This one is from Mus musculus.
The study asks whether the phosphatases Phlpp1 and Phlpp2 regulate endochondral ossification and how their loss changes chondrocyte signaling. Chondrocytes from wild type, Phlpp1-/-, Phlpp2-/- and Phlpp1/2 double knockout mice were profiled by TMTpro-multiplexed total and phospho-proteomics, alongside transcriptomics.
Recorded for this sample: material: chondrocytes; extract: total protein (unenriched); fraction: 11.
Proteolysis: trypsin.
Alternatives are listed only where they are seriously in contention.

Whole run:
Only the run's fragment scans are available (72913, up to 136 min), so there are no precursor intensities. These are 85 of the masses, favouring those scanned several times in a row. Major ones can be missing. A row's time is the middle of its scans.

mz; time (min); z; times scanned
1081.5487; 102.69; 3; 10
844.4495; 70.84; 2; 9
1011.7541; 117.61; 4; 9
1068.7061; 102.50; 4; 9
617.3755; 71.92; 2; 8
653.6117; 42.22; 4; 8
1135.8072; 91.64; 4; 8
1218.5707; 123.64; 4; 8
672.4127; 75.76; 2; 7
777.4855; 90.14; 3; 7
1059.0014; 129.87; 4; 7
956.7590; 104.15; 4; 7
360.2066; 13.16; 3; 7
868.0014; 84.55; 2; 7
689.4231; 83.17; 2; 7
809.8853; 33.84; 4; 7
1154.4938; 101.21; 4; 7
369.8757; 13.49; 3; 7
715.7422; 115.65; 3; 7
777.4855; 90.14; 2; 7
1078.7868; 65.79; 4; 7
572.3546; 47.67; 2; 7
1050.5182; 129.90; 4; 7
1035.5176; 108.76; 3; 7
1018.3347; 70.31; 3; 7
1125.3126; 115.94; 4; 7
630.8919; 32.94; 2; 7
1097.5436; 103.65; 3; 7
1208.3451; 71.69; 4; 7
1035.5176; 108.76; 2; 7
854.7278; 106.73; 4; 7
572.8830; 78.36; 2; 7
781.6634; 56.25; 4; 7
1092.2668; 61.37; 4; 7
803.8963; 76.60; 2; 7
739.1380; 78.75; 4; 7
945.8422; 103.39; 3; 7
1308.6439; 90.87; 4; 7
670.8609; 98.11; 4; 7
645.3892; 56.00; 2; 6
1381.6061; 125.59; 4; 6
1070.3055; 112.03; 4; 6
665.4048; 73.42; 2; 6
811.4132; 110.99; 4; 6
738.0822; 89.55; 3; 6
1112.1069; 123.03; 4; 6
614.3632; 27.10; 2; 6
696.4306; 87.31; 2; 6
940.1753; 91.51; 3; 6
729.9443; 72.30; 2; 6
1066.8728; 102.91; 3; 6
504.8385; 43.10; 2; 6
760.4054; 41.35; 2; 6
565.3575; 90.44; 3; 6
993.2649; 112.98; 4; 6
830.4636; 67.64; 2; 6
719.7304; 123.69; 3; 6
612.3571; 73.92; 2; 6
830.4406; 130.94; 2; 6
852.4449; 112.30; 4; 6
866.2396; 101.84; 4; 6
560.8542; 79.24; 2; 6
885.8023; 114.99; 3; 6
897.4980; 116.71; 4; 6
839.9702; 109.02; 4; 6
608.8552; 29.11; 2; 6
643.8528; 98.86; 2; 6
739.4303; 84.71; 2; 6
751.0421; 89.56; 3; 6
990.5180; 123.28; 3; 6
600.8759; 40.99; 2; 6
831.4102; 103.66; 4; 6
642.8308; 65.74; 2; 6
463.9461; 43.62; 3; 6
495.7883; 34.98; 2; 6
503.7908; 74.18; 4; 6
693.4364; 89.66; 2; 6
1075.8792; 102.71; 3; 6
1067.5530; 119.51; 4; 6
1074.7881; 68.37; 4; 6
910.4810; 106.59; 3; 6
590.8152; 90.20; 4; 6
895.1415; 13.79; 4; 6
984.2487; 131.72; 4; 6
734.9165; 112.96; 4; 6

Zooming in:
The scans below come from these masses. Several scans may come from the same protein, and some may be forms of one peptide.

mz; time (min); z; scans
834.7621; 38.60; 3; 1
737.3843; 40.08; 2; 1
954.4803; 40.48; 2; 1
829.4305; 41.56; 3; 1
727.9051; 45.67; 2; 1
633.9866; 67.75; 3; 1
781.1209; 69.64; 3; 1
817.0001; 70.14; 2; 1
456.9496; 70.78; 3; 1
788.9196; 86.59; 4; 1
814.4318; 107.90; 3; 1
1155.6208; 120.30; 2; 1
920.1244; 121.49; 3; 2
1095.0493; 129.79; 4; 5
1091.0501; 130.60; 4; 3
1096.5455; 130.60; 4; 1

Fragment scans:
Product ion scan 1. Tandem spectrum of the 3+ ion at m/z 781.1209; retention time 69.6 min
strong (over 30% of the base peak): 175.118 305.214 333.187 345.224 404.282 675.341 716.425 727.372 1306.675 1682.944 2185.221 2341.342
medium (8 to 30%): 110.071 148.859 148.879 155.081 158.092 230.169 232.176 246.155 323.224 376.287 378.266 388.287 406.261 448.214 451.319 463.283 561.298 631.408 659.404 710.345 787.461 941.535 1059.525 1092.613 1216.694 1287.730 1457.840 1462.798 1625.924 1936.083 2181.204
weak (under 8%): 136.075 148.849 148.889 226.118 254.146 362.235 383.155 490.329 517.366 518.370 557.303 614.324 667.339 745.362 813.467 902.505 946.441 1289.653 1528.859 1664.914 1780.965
Assignment: [TMTpro]-TGPVGPAGLAGK[TMTpro]P[Oxidation]GPDGLR
Posterior probability: 0.90
From: Collagen alpha-2(XI) chain (Col11a2, Q64739)
Peak annotations: y3 = 345.224, y7 = 727.372, y1 = 175.118, cleaved tag = 305.214, y15 = 1682.944, parent = 2341.342, b5 = 716.425, b2 = 463.283, b4 = 659.404, b1 = 406.261, y14 = 1625.924, a4 = 631.408, y9 = 1216.694, y10 = 1287.730, y12 = 1457.840, GP internal = 155.081, a1 = 378.266, y7-NH3 = 710.345, b8 = 941.535, y1-NH3 = 158.092, y18 = 1936.083, P[Oxidation]GPD internal = 383.155, GPA internal = 226.118, y5 = 557.303, y13 = 1528.859, y6 = 614.324, GK[TMTpro] internal = 490.329

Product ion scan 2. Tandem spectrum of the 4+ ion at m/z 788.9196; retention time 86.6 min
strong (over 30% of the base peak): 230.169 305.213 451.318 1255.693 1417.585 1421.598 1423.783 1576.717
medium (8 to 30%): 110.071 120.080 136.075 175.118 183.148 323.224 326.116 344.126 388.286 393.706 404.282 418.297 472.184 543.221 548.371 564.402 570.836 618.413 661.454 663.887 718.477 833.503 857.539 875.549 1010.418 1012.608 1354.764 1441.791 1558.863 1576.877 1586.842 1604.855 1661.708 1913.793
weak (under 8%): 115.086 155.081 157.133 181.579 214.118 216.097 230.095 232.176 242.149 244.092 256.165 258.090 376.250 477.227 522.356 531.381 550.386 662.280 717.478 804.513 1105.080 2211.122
Assignment: [TMTpro]-LLSVSAHQDVSYPC[Carbamidomethyl]SGVSQDGPLK[TMTpro]
Posterior probability: 0.99
From: Collagen alpha-2(XI) chain (Col11a2, Q64739)
Peak annotations: y1 = 451.318, b9 = 1255.693, b11-H2O = 1423.783, cleaved tag = 305.213, y4 = 718.477, imm. H = 110.071, y3 = 661.454, b10 = 1354.764, b12-H2O = 1586.842, b6 = 875.549, b7 = 1012.608, b11 = 1441.791, y2 = 564.402, imm. Y = 136.075, y5 = 833.503, b12 = 1604.855, b1 = 418.297, b3 = 618.413, b6-H2O = 857.539, b8++ = 570.836, b4 = 717.478, b5 = 804.513, SQ internal = 216.097, QD internal = 244.092, PC[Carbamidomethyl] internal = 258.090, PC[Carbamidomethyl]-CO internal = 230.095, b2 = 531.381, GP internal = 155.081

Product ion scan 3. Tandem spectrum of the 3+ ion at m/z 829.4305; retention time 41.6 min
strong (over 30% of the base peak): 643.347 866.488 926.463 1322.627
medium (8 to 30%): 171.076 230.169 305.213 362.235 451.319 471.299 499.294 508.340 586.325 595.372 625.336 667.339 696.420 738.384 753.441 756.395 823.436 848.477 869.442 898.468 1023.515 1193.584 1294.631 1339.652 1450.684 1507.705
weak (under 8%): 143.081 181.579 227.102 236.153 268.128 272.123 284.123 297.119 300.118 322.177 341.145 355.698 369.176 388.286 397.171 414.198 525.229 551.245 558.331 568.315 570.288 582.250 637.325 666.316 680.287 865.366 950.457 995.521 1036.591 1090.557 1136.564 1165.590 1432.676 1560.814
Assignment: [TMTpro]-GHSGP[Oxidation]P[Oxidation]GPP[Oxidation]GEQGLP[Oxidation]GTSGK[TMTpro]
Posterior probability: 0.90
From: Collagen alpha-2(XI) chain (Col11a2, Q64739)
Peak annotations: y6 = 866.488, b7 = 926.463, b4 = 643.347, b11 = 1322.627, b13 = 1507.705, b2 = 499.294, y2 = 508.340, y3 = 595.372, b3 = 586.325, b12 = 1450.684, b4-H2O = 625.336, y6-H2O = 848.477, a7 = 898.468, b5 = 756.395, y1 = 451.319, GP[Oxidation] internal = 171.076, b5-H2O = 738.384, a11 = 1294.631, b1 = 362.235, a2 = 471.299, y5 = 753.441, b10 = 1193.584, b8 = 1023.515, y4 = 696.420, b6 = 869.442, cleaved tag = 305.213, PP[Oxidation]GEQG internal = 582.250, a3 = 558.331, y8 = 1036.591, PP[Oxidation]GEQ internal = 525.229, b4++ = 322.177, PP[Oxidation]GE internal = 397.171, y13 = 1560.814, a8 = 995.521, P[Oxidation]GE internal = 300.118, GP[Oxidation]-CO internal = 143.081, b9 = 1136.564, GP[Oxidation]P[Oxidation] internal = 284.123, P[Oxidation]GT internal = 272.123, b3-H2O = 568.315, P[Oxidation]P[Oxidation]GPP[Oxidation]G internal = 551.245, a10 = 1165.590, P[Oxidation]P[Oxidation] internal = 227.102, P[Oxidation]GP internal = 268.128, b12-H2O = 1432.676, GP[Oxidation]P[Oxidation]G internal = 341.145

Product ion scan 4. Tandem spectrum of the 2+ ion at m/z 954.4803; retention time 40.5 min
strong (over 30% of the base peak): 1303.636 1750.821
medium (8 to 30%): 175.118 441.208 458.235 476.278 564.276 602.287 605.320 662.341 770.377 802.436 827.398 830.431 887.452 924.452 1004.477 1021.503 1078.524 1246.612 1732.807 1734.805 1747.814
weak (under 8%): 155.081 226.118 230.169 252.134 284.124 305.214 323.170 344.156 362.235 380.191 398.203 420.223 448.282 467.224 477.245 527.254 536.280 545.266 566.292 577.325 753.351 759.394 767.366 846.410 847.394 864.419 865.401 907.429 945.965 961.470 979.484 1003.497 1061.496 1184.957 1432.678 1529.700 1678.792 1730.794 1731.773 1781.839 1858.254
Assignment: [TMTpro]-GNEGPAGPPGPAGSPGER
Posterior probability: 0.99
From: Collagen alpha-2(XI) chain (Col11a2, Q64739)
Peak annotations: y15 = 1303.636, y11 = 1021.503, y12 = 1078.524, b7 = 887.452, b4 = 662.341, y1 = 175.118, y4 = 458.235, b6 = 830.431, y14 = 1246.612, y4-NH3 = 441.208, b3 = 605.320, y11-NH3 = 1004.477, y8 = 770.377, y10 = 924.452, a6 = 802.436, b2 = 476.278, y9 = 827.398, y6 = 602.287, cleaved tag = 305.214, a3 = 577.325, b1 = 362.235, GPA internal = 226.118, EGP internal = 284.124, y12-NH3 = 1061.496, PAGPP internal = 420.223, PGPAGS internal = 467.224, PAGPPG internal = 477.245, y17-NH3 = 1529.700, a2 = 448.282, y11-H2O = 1003.497, y16 = 1432.678, PGPAG internal = 380.191, b5 = 759.394, GP internal = 155.081, parent-NH3++ = 945.965, y5 = 545.266, y5-H2O = 527.254, y8-NH3 = 753.351, y10-NH3 = 907.429, GPP internal = 252.134, PAGP internal = 323.170, y3-NH3 = 344.156

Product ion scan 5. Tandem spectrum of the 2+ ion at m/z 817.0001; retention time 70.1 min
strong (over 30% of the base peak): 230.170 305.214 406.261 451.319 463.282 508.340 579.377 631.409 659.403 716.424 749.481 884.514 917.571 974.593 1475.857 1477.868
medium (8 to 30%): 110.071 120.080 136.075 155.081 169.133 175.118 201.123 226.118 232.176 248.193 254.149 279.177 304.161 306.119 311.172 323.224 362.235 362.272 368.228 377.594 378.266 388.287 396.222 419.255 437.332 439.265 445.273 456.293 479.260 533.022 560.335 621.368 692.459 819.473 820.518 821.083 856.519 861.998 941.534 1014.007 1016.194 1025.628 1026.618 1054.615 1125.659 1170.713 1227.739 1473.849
Against scan 1, this peptide measures about 708.36 Da lighter. Shared peaks include scan 1's b1, b2, b4, b5 and b8. Moved by the same mass: scan 1's y9 to 508.340 (y2 here), y10 to 579.377 (y3 here), y12 to 749.481 (y5 here), y13 to 820.518 (y6 here), y14 to 917.571 (y7 here).
Assignment: [TMTpro]-TGPVGPAGLAGK[TMTpro]
Posterior probability: 0.99
From: Collagen alpha-2(XI) chain (Col11a2, Q64739)
Peak annotations: b1 = 406.261, a4 = 631.409, cleaved tag = 305.214, b5 = 716.424, y2 = 508.340, y3 = 579.377, b2 = 463.282, b4 = 659.403, y8 = 974.593, y1 = 451.319, y5 = 749.481, y7 = 917.571, b7 = 884.514, a1 = 378.266, y4 = 692.459, GPA internal = 226.118, b8 = 941.534, y10 = 1170.713, GP internal = 155.081, b9 = 1054.615, y11 = 1227.739, b2-H2O = 445.273, GPV internal = 254.149, y6 = 820.518, b3 = 560.335, b10 = 1125.659, a7 = 856.519, a9 = 1026.618, GPVG internal = 311.172, PVGPAG internal = 479.260

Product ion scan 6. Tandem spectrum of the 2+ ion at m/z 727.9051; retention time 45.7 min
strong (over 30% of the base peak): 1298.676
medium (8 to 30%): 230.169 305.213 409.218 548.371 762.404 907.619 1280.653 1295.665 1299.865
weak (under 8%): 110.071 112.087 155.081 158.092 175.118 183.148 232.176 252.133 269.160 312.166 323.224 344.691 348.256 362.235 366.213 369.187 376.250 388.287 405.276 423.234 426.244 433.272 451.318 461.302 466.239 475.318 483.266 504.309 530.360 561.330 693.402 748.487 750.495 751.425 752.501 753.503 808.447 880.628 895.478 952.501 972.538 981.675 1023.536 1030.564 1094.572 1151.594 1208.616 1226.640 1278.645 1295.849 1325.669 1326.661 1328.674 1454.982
Assignment: [TMTpro]-GAAGSGGPIGPPGR
Posterior probability: 0.99
From: Collagen alpha-2(XI) chain (Col11a2, Q64739)
Peak annotations: b7 = 762.404, cleaved tag = 305.213, y4-NH3 = 409.218, y4 = 426.244, y5-NH3 = 466.239, y5 = 483.266, y3-NH3 = 312.166, b1 = 362.235, y1 = 175.118, b3 = 504.309, b2 = 433.272, y7 = 693.402, b9 = 972.538, y1-NH3 = 158.092, a2 = 405.276, imm. R-NH3 = 112.087, b4 = 561.330

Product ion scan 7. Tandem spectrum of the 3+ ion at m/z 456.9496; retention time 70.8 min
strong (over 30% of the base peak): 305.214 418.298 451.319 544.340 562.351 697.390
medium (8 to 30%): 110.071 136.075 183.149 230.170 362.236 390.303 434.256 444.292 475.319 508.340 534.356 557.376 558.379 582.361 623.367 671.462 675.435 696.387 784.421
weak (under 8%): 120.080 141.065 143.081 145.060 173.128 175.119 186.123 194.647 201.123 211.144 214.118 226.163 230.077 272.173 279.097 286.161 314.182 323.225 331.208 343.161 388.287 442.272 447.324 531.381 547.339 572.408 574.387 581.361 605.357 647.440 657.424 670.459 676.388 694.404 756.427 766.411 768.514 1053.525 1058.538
Assignment: [TMTpro]-GLSLADGK[TMTpro]
Posterior probability: 0.99
From: Collagen alpha-2(XI) chain (Col11a2, Q64739)
Peak annotations: y1 = 451.319, b3 = 562.351, b3-H2O = 544.340, cleaved tag = 305.214, y2 = 508.340, b2 = 475.319, y3 = 623.367, b1 = 362.236, b4 = 675.435, a3 = 534.356, a4 = 647.440, a2 = 447.324, b4-H2O = 657.424, y4 = 694.404, y3-H2O = 605.357, y4-H2O = 676.388, y1++ = 226.163, LS-CO internal = 173.128, LS internal = 201.123

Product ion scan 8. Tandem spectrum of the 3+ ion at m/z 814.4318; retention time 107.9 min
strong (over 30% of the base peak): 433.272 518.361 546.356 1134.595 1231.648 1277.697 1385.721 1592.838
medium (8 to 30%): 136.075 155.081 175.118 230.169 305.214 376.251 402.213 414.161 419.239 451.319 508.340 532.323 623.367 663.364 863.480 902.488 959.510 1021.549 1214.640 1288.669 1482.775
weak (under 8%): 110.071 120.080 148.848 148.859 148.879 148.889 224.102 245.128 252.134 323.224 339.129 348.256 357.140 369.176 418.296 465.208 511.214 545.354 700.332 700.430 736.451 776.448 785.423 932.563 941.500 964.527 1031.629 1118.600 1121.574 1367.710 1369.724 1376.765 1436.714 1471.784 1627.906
Assignment: [TMTpro]-AGLPGSDGPPGPP[Oxidation]GTSLMLPFR
Posterior probability: 0.98
From: Collagen alpha-2(XI) chain (Col11a2, Q64739)
Peak annotations: b3 = 546.356, y11 = 1231.648, y13 = 1385.721, b2 = 433.272, y10 = 1134.595, a3 = 518.361, b8 = 959.510, y3 = 419.239, y12 = 1288.669, b1 = 376.251, b7 = 902.488, y1 = 175.118, y14 = 1482.775, cleaved tag = 305.214, y4 = 532.323, y3-NH3 = 402.213, PGSDG internal = 414.161, y5 = 663.364, y9 = 1021.549, y7 = 863.480, PG internal = 155.081, b5 = 700.430, imm. F = 120.080, PGSD internal = 357.140, GPP internal = 252.134, y6 = 776.448, y8 = 964.527, PGSDGP internal = 511.214, a1 = 348.256, PF internal = 245.128, PP[Oxidation]GT internal = 369.176, b8-H2O = 941.500, y13-H2O = 1367.710

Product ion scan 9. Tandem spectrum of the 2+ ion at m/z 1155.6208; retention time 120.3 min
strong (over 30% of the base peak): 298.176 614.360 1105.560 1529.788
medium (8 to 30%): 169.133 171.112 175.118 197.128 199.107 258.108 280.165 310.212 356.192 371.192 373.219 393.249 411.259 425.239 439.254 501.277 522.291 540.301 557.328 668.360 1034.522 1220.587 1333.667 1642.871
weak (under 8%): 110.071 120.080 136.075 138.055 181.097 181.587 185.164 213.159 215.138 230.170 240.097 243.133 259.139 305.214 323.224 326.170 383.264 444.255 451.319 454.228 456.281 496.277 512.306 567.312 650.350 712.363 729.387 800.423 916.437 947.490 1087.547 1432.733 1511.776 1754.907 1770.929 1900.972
Assignment: TPVLEQLPVLDASFADLGAPTR
Posterior probability: 0.99
From: Collagen alpha-2(XI) chain (Col11a2, Q64739)
Peak annotations: y15 = 1529.788, y6 = 614.360, y11 = 1105.560, b3 = 298.176, PV internal = 197.128, PV-CO internal = 169.133, b4 = 411.259, y3-NH3 = 356.192, b2 = 199.107, PVL internal = 310.212, b5 = 540.301, PVLD internal = 425.239, a2 = 171.112, LEQ internal = 371.192, y16 = 1642.871, y12 = 1220.587, b3-H2O = 280.165, PVLE internal = 439.254, b6 = 668.360, y3 = 373.219, y5 = 501.277, y1 = 175.118, EQ internal = 258.108, b4-H2O = 393.249, y13 = 1333.667, y10 = 1034.522, b5-H2O = 522.291, LE internal = 243.133, y15-H2O = 1511.776, a4 = 383.264, PVLEQ internal = 567.312, y14 = 1432.733, LE-CO internal = 215.138, y7 = 729.387, PVLDA internal = 496.277, b6-H2O = 650.350, y7-NH3 = 712.363, y11-H2O = 1087.547, y17 = 1770.929, y9 = 947.490, VL-CO internal = 185.164, imm. F = 120.080, VL internal = 213.159, EQ-H2O internal = 240.097, a5 = 512.306, b2-H2O = 181.097, y4 = 444.255, y8 = 800.423, y2-NH3 = 259.139

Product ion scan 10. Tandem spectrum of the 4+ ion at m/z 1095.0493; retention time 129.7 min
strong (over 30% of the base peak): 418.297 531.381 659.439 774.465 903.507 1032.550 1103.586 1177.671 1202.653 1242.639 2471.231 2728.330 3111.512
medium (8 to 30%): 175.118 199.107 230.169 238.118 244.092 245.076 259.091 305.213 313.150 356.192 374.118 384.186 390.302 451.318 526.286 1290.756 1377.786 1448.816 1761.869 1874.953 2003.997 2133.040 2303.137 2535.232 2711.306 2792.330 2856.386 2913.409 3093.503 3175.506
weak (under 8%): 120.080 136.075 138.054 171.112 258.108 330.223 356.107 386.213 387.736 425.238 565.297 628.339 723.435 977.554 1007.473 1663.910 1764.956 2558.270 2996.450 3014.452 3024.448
Assignment: [TMTpro]-LIQDEEAVPTGGAP[Oxidation]GSPAGLEEIFGSLDSLREEIEQM[Oxidation]R
Posterior probability: 0.25
From: Collagen alpha-2(XI) chain (Col11a2, Q64739), if the peptide is right
Peak annotations: y25-CH4SO = 2728.330, y30-CH4SO = 3111.512, b7 = 1103.586, b2 = 531.381, b4 = 774.465, b1 = 418.297, b5 = 903.507, b3 = 659.439, b6 = 1032.550, y22-CH4SO = 2471.231, y10-CH4SO = 1242.639, b8 = 1202.653, y25 = 2792.330, y28-CH4SO = 2913.409, y17-CH4SO = 2003.997, y30 = 3175.506, DE internal = 245.076, y1 = 175.118, cleaved tag = 305.213, y18-CH4SO = 2133.040, y16-CH4SO = 1874.953, y20-CH4SO = 2303.137, PTGG internal = 313.150, y22 = 2535.232, y27-CH4SO = 2856.386, DEE internal = 374.118, PTGGA internal = 384.186, a1 = 390.302, QD internal = 244.092, PT internal = 199.107, EE internal = 259.091, y15-CH4SO = 1761.869, EQ internal = 258.108, AV internal = 171.112, y29-CH4SO = 3014.452, imm. F = 120.080, DEE-H2O internal = 356.107, y23-CH4SO = 2558.270, y3-CH4SO = 386.213, y5-CH4SO = 628.339

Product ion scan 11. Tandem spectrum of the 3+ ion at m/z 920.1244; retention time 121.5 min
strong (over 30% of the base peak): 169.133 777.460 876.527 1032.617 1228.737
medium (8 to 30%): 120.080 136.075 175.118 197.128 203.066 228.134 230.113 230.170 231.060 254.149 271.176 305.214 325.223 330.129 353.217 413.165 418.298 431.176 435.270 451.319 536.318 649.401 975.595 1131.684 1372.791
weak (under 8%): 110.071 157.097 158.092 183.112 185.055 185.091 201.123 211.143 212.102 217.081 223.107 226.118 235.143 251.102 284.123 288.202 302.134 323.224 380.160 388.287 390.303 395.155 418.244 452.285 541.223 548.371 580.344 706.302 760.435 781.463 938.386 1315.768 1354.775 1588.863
Assignment: DDVTQFSYVDSEGSPVGVVQLTFLR
Posterior probability: 0.99
From: Collagen alpha-2(XI) chain (Col11a2, Q64739)
Peak annotations: y9 = 1032.617, y11 = 1228.737, y7 = 876.527, y6 = 777.460, PV-CO internal = 169.133, y10 = 1131.684, imm. Y = 136.075, y5 = 649.401, imm. F = 120.080, b2 = 231.060, y4 = 536.318, y1 = 175.118, y13 = 1372.791, TQ internal = 230.113, y8 = 975.595, PVG internal = 254.149, b3 = 330.129, PV internal = 197.128, b4-H2O = 413.165, b4 = 431.176, VQ internal = 228.134, y3 = 435.270, PVGV internal = 353.217, a2 = 203.066, y2-NH3 = 271.176, PVGVV internal = 452.285, VT internal = 201.123, y12 = 1315.768, SY-CO internal = 223.107, y15 = 1588.863, TQ-H2O internal = 212.102, SY internal = 251.102, b6 = 706.302, a3 = 302.134, y6-NH3 = 760.435, SP internal = 185.091, b5-H2O = 541.223, VG internal = 157.097, y2 = 288.202, b8-H2O = 938.386, SE internal = 217.081, PVGVVQ internal = 580.344, y3-NH3 = 418.244, VT-H2O internal = 183.112, y13-H2O = 1354.775, y1-NH3 = 158.092

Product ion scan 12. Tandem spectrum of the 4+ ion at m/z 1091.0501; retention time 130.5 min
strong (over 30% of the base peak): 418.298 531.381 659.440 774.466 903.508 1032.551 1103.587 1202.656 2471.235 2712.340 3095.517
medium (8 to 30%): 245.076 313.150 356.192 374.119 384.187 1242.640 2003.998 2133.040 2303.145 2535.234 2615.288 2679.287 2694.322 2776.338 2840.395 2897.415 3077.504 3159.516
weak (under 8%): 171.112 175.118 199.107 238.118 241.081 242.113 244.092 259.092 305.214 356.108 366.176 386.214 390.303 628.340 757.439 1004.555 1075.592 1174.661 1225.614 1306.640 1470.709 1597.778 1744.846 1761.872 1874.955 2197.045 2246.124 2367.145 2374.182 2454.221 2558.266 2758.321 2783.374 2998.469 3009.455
Assignment: [TMTpro]-LIQDEEAVPTGGAPGSPAGLEEIFGSLDSLREEIEQM[Oxidation]R
Posterior probability: 0.90
From: Collagen alpha-2(XI) chain (Col11a2, Q64739)
Peak annotations: y25-CH4SO = 2712.340, y30-CH4SO = 3095.517, b7 = 1103.587, b3 = 659.440, b2 = 531.381, b4 = 774.466, b6 = 1032.551, y22-CH4SO = 2471.235, b1 = 418.298, b5 = 903.508, b8 = 1202.656, y10-CH4SO = 1242.640, y25 = 2776.338, y30 = 3159.516, y20-CH4SO = 2303.145, y22 = 2535.234, DE internal = 245.076, y24-CH4SO = 2615.288, PTGGA internal = 384.187, y27-CH4SO = 2840.395, y28-CH4SO = 2897.415, y17-CH4SO = 2003.998, PTGG internal = 313.150, y18-CH4SO = 2133.040, y24 = 2679.287, DEE internal = 374.119, y16-CH4SO = 1874.955, y23-CH4SO = 2558.266, y29-CH4SO = 2998.469, y25-H2O = 2758.321, y21-CH4SO = 2374.182, y15-CH4SO = 1761.872, a1 = 390.303, EE internal = 259.092, y1 = 175.118, a7 = 1075.592, y10 = 1306.640, y26-CH4SO = 2783.374, a6 = 1004.555, QD internal = 244.092, y20 = 2367.145, AV internal = 171.112, PGS internal = 242.113, y5-CH4SO = 628.340, DEE-H2O internal = 356.108, y19-CH4SO = 2246.124, y3-CH4SO = 386.214, PT internal = 199.107, a8 = 1174.661, cleaved tag = 305.214, y18 = 2197.045, b4-NH3 = 757.439, EE-H2O internal = 241.081

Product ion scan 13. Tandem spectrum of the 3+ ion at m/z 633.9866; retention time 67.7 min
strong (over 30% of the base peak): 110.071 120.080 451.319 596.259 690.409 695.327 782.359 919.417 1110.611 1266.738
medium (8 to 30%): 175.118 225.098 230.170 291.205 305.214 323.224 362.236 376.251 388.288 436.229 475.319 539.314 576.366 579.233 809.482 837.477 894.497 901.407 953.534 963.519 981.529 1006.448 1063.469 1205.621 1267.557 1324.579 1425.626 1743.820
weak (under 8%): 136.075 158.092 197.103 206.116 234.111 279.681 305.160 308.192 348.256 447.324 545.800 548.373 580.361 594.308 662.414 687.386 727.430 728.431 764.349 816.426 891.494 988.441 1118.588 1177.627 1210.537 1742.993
Assignment: [TMTpro]-GLTGGFGSHSVC[Carbamidomethyl]GGFR
Posterior probability: 0.99
Peak annotations: y7 = 782.359, imm. H = 110.071, b5 = 690.409, imm. F = 120.080, y6 = 695.327, y8 = 919.417, y5 = 596.259, y10 = 1063.469, b8 = 981.529, y13 = 1324.579, y14 = 1425.626, cleaved tag = 305.214, y1 = 175.118, b2 = 475.319, b7 = 894.497, b1 = 362.236, y9 = 1006.448, y4 = 436.229, b8-H2O = 963.519, y8-H2O = 901.407, SH internal = 225.098, b3 = 576.366, y12 = 1267.557, y5-NH3 = 579.233, b6 = 837.477, a8 = 953.534, b10 = 1205.621, a6 = 809.482, y11 = 1210.537, a3 = 548.373, b9 = 1118.588, a2 = 447.324, y9-H2O = 988.441, b10-H2O++ = 594.308, a5 = 662.414, a10 = 1177.627, y1-NH3 = 158.092, y7-H2O = 764.349, SH-CO internal = 197.103, y2-NH3 = 305.160

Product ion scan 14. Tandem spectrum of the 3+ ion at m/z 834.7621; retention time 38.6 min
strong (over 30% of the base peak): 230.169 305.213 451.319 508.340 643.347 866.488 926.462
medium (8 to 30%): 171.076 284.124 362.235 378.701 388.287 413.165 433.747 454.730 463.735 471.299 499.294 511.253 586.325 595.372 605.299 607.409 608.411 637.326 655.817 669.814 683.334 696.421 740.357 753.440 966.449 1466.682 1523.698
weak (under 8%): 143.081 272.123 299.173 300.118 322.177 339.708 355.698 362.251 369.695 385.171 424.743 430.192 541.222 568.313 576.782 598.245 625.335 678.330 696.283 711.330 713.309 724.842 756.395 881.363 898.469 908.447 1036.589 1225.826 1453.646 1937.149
Relative to scan 3, this peptide measures about 15.99 Da heavier. The peaks in common include scan 3's b7, y1, y2, y3, y4, y5, y6 and y8. Moved by the same mass: scan 3's b12 to 1466.682, b13 to 1523.698.
Assignment: [TMTpro]-GHSGP[Oxidation]P[Oxidation]GP[Oxidation]P[Oxidation]GEQGLP[Oxidation]GTSGK[TMTpro]
Posterior probability: 0.75
From: Collagen alpha-2(XI) chain (Col11a2, Q64739), if the peptide is right
Peak annotations: y6 = 866.488, y2 = 508.340, b7 = 926.462, b4 = 643.347, y1 = 451.319, cleaved tag = 305.213, b2 = 499.294, b13 = 1523.698, b11++ = 669.814, y3 = 595.372, b12 = 1466.682, b3 = 586.325, GP[Oxidation] internal = 171.076, P[Oxidation]P[Oxidation]GE internal = 413.165, y5 = 753.440, b1 = 362.235, y6++ = 433.747, a2 = 471.299, b7++ = 463.735, y4 = 696.421, b5++ = 378.701, b7-H2O++ = 454.730, b8-H2O++ = 511.253, GP[Oxidation]P[Oxidation] internal = 284.124, P[Oxidation]P[Oxidation]GEQ internal = 541.222, b4-H2O = 625.335, b9++ = 576.782, b5-H2O++ = 369.695, b5 = 756.395, a7 = 898.469, GP[Oxidation]-CO internal = 143.081, P[Oxidation]GT internal = 272.123, y8 = 1036.589, P[Oxidation]P[Oxidation]GEQG internal = 598.245, b3-H2O = 568.313, P[Oxidation]GE internal = 300.118, b12-H2O++ = 724.842, b7-H2O = 908.447, y4-H2O++ = 339.708, y6-H2O++ = 424.743, b4++ = 322.177

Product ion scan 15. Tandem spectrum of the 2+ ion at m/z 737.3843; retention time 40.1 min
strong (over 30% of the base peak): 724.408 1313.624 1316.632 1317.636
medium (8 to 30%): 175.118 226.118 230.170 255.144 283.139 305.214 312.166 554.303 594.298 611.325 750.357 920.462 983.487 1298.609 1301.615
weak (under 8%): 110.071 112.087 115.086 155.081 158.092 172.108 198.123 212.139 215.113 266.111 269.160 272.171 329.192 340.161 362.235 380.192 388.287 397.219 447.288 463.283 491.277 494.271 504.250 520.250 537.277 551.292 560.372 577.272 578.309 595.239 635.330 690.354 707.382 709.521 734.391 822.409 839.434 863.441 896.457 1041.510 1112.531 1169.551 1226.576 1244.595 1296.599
Assignment: [TMTpro]-GESGDLGPQGPR
Posterior probability: 0.99
From: Collagen alpha-2(XI) chain (Col11a2, Q64739)
Peak annotations: y7 = 724.408, b5 = 750.357, y2-NH3 = 255.144, y3-NH3 = 312.166, y10 = 983.487, b7 = 920.462, y6 = 611.325, y1 = 175.118, y6-NH3 = 594.298, cleaved tag = 305.214, GPQ internal = 283.139, PQ internal = 226.118, y5 = 554.303, y5-NH3 = 537.277, y7-NH3 = 707.382, y3 = 329.192, y2 = 272.171, b2 = 491.277, b6 = 863.441, b1 = 362.235, y8-NH3 = 822.409, GP internal = 155.081, GPQG internal = 340.161, y1-NH3 = 158.092, y9 = 896.457, a2 = 463.283, y8 = 839.434, PQGP internal = 380.192, b3 = 578.309, PQ-CO internal = 198.123, y11 = 1112.531, imm. R-NH3 = 112.087, b4 = 635.330

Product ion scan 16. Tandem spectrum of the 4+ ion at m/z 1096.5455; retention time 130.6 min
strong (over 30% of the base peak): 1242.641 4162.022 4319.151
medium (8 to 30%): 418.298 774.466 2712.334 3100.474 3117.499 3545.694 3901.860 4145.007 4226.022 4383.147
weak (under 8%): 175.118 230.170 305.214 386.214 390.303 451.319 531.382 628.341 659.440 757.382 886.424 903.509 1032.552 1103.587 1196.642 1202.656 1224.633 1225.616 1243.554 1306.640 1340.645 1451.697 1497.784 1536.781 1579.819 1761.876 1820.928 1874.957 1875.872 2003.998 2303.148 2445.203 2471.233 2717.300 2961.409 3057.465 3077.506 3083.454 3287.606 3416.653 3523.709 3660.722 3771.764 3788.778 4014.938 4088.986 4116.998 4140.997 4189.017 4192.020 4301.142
Assignment: no reliable match

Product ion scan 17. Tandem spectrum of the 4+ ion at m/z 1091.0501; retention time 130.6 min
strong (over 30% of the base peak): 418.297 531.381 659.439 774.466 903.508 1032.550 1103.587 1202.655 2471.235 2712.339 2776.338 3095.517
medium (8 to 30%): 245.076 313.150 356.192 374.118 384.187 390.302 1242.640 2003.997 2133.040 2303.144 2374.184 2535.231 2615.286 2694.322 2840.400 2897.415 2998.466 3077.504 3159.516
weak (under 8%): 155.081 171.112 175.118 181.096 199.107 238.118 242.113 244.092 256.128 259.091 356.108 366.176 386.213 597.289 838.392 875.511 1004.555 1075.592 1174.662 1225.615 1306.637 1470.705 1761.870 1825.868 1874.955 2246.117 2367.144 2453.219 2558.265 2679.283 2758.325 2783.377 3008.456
Same precursor as scan 12 and at about the same time. Recurring here: scan 12's b8, y1, y10, y20, y22, y24, y25 and y30.
Assignment: [TMTpro]-LIQDEEAVPTGGAPGSPAGLEEIFGSLDSLREEIEQM[Oxidation]R
Posterior probability: 0.90
From: Collagen alpha-2(XI) chain (Col11a2, Q64739)
Peak annotations: y25-CH4SO = 2712.339, y30-CH4SO = 3095.517, b7 = 1103.587, b4 = 774.466, b3 = 659.439, b2 = 531.381, b6 = 1032.550, y22-CH4SO = 2471.235, b5 = 903.508, b1 = 418.297, b8 = 1202.655, y25 = 2776.338, y10-CH4SO = 1242.640, y20-CH4SO = 2303.144, y30 = 3159.516, y24-CH4SO = 2615.286, DE internal = 245.076, y22 = 2535.231, PTGGA internal = 384.187, y17-CH4SO = 2003.997, PTGG internal = 313.150, y18-CH4SO = 2133.040, y28-CH4SO = 2897.415, y27-CH4SO = 2840.400, DEE internal = 374.118, y29-CH4SO = 2998.466, y21-CH4SO = 2374.184, a1 = 390.302, QD internal = 244.092, y16-CH4SO = 1874.955, y23-CH4SO = 2558.265, y3-CH4SO = 386.213, EE internal = 259.091, y1 = 175.118, PGS internal = 242.113, a7 = 1075.592, PTG-H2O internal = 238.118, y24 = 2679.283, y20 = 2367.144, y25-H2O = 2758.325, y15-CH4SO = 1761.870, y26-CH4SO = 2783.377, PT internal = 199.107, y10 = 1306.637, AV internal = 171.112, a8 = 1174.662, DEE-H2O internal = 356.108, PAGLEE internal = 597.289, PTG internal = 256.128, PG internal = 155.081, a6 = 1004.555, y15 = 1825.868, y19-CH4SO = 2246.117, PT-H2O internal = 181.096, a5 = 875.511

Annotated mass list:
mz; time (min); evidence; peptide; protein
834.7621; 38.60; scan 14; [TMTpro]-GHSGP[Oxidation]P[Oxidation]GP[Oxidation]P[Oxidation]GEQGLP[Oxidation]GTSGK[TMTpro] (uncertain); Col11a2, if the peptide is right
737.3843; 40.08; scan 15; [TMTpro]-GESGDLGPQGPR; Col11a2
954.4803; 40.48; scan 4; [TMTpro]-GNEGPAGPPGPAGSPGER; Col11a2
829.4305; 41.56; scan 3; [TMTpro]-GHSGP[Oxidation]P[Oxidation]GPP[Oxidation]GEQGLP[Oxidation]GTSGK[TMTpro]; Col11a2
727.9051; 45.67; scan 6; [TMTpro]-GAAGSGGPIGPPGR; Col11a2
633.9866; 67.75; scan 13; [TMTpro]-GLTGGFGSHSVC[Carbamidomethyl]GGFR; -
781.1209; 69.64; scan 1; [TMTpro]-TGPVGPAGLAGK[TMTpro]P[Oxidation]GPDGLR; Col11a2
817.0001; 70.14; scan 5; [TMTpro]-TGPVGPAGLAGK[TMTpro]; Col11a2
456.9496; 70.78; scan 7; [TMTpro]-GLSLADGK[TMTpro]; Col11a2
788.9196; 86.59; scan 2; [TMTpro]-LLSVSAHQDVSYPC[Carbamidomethyl]SGVSQDGPLK[TMTpro]; Col11a2
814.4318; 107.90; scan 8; [TMTpro]-AGLPGSDGPPGPP[Oxidation]GTSLMLPFR; Col11a2
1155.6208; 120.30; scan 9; TPVLEQLPVLDASFADLGAPTR; Col11a2
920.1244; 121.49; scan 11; DDVTQFSYVDSEGSPVGVVQLTFLR; Col11a2
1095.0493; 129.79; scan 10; [TMTpro]-LIQDEEAVPTGGAP[Oxidation]GSPAGLEEIFGSLDSLREEIEQM[Oxidation]R (only a guess); Col11a2, if the peptide is right
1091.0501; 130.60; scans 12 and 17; [TMTpro]-LIQDEEAVPTGGAPGSPAGLEEIFGSLDSLREEIEQM[Oxidation]R; Col11a2
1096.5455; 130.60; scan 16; unassigned; -

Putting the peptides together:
- Scans 1, 2, 3, 4, 5, 6, 7, 8, 9, 11, 12, 15 and 17: 12 peptides of Collagen alpha-2(XI) chain (Col11a2, Q64739). These scans cover residues 141-148, 434-455, 511-522, 943-962, 1003-1034, 1350-1368, 1521-1558, 1617-1665 and 1702-1723 of its 1736 residues. Scans 10 and 14 may belong here too.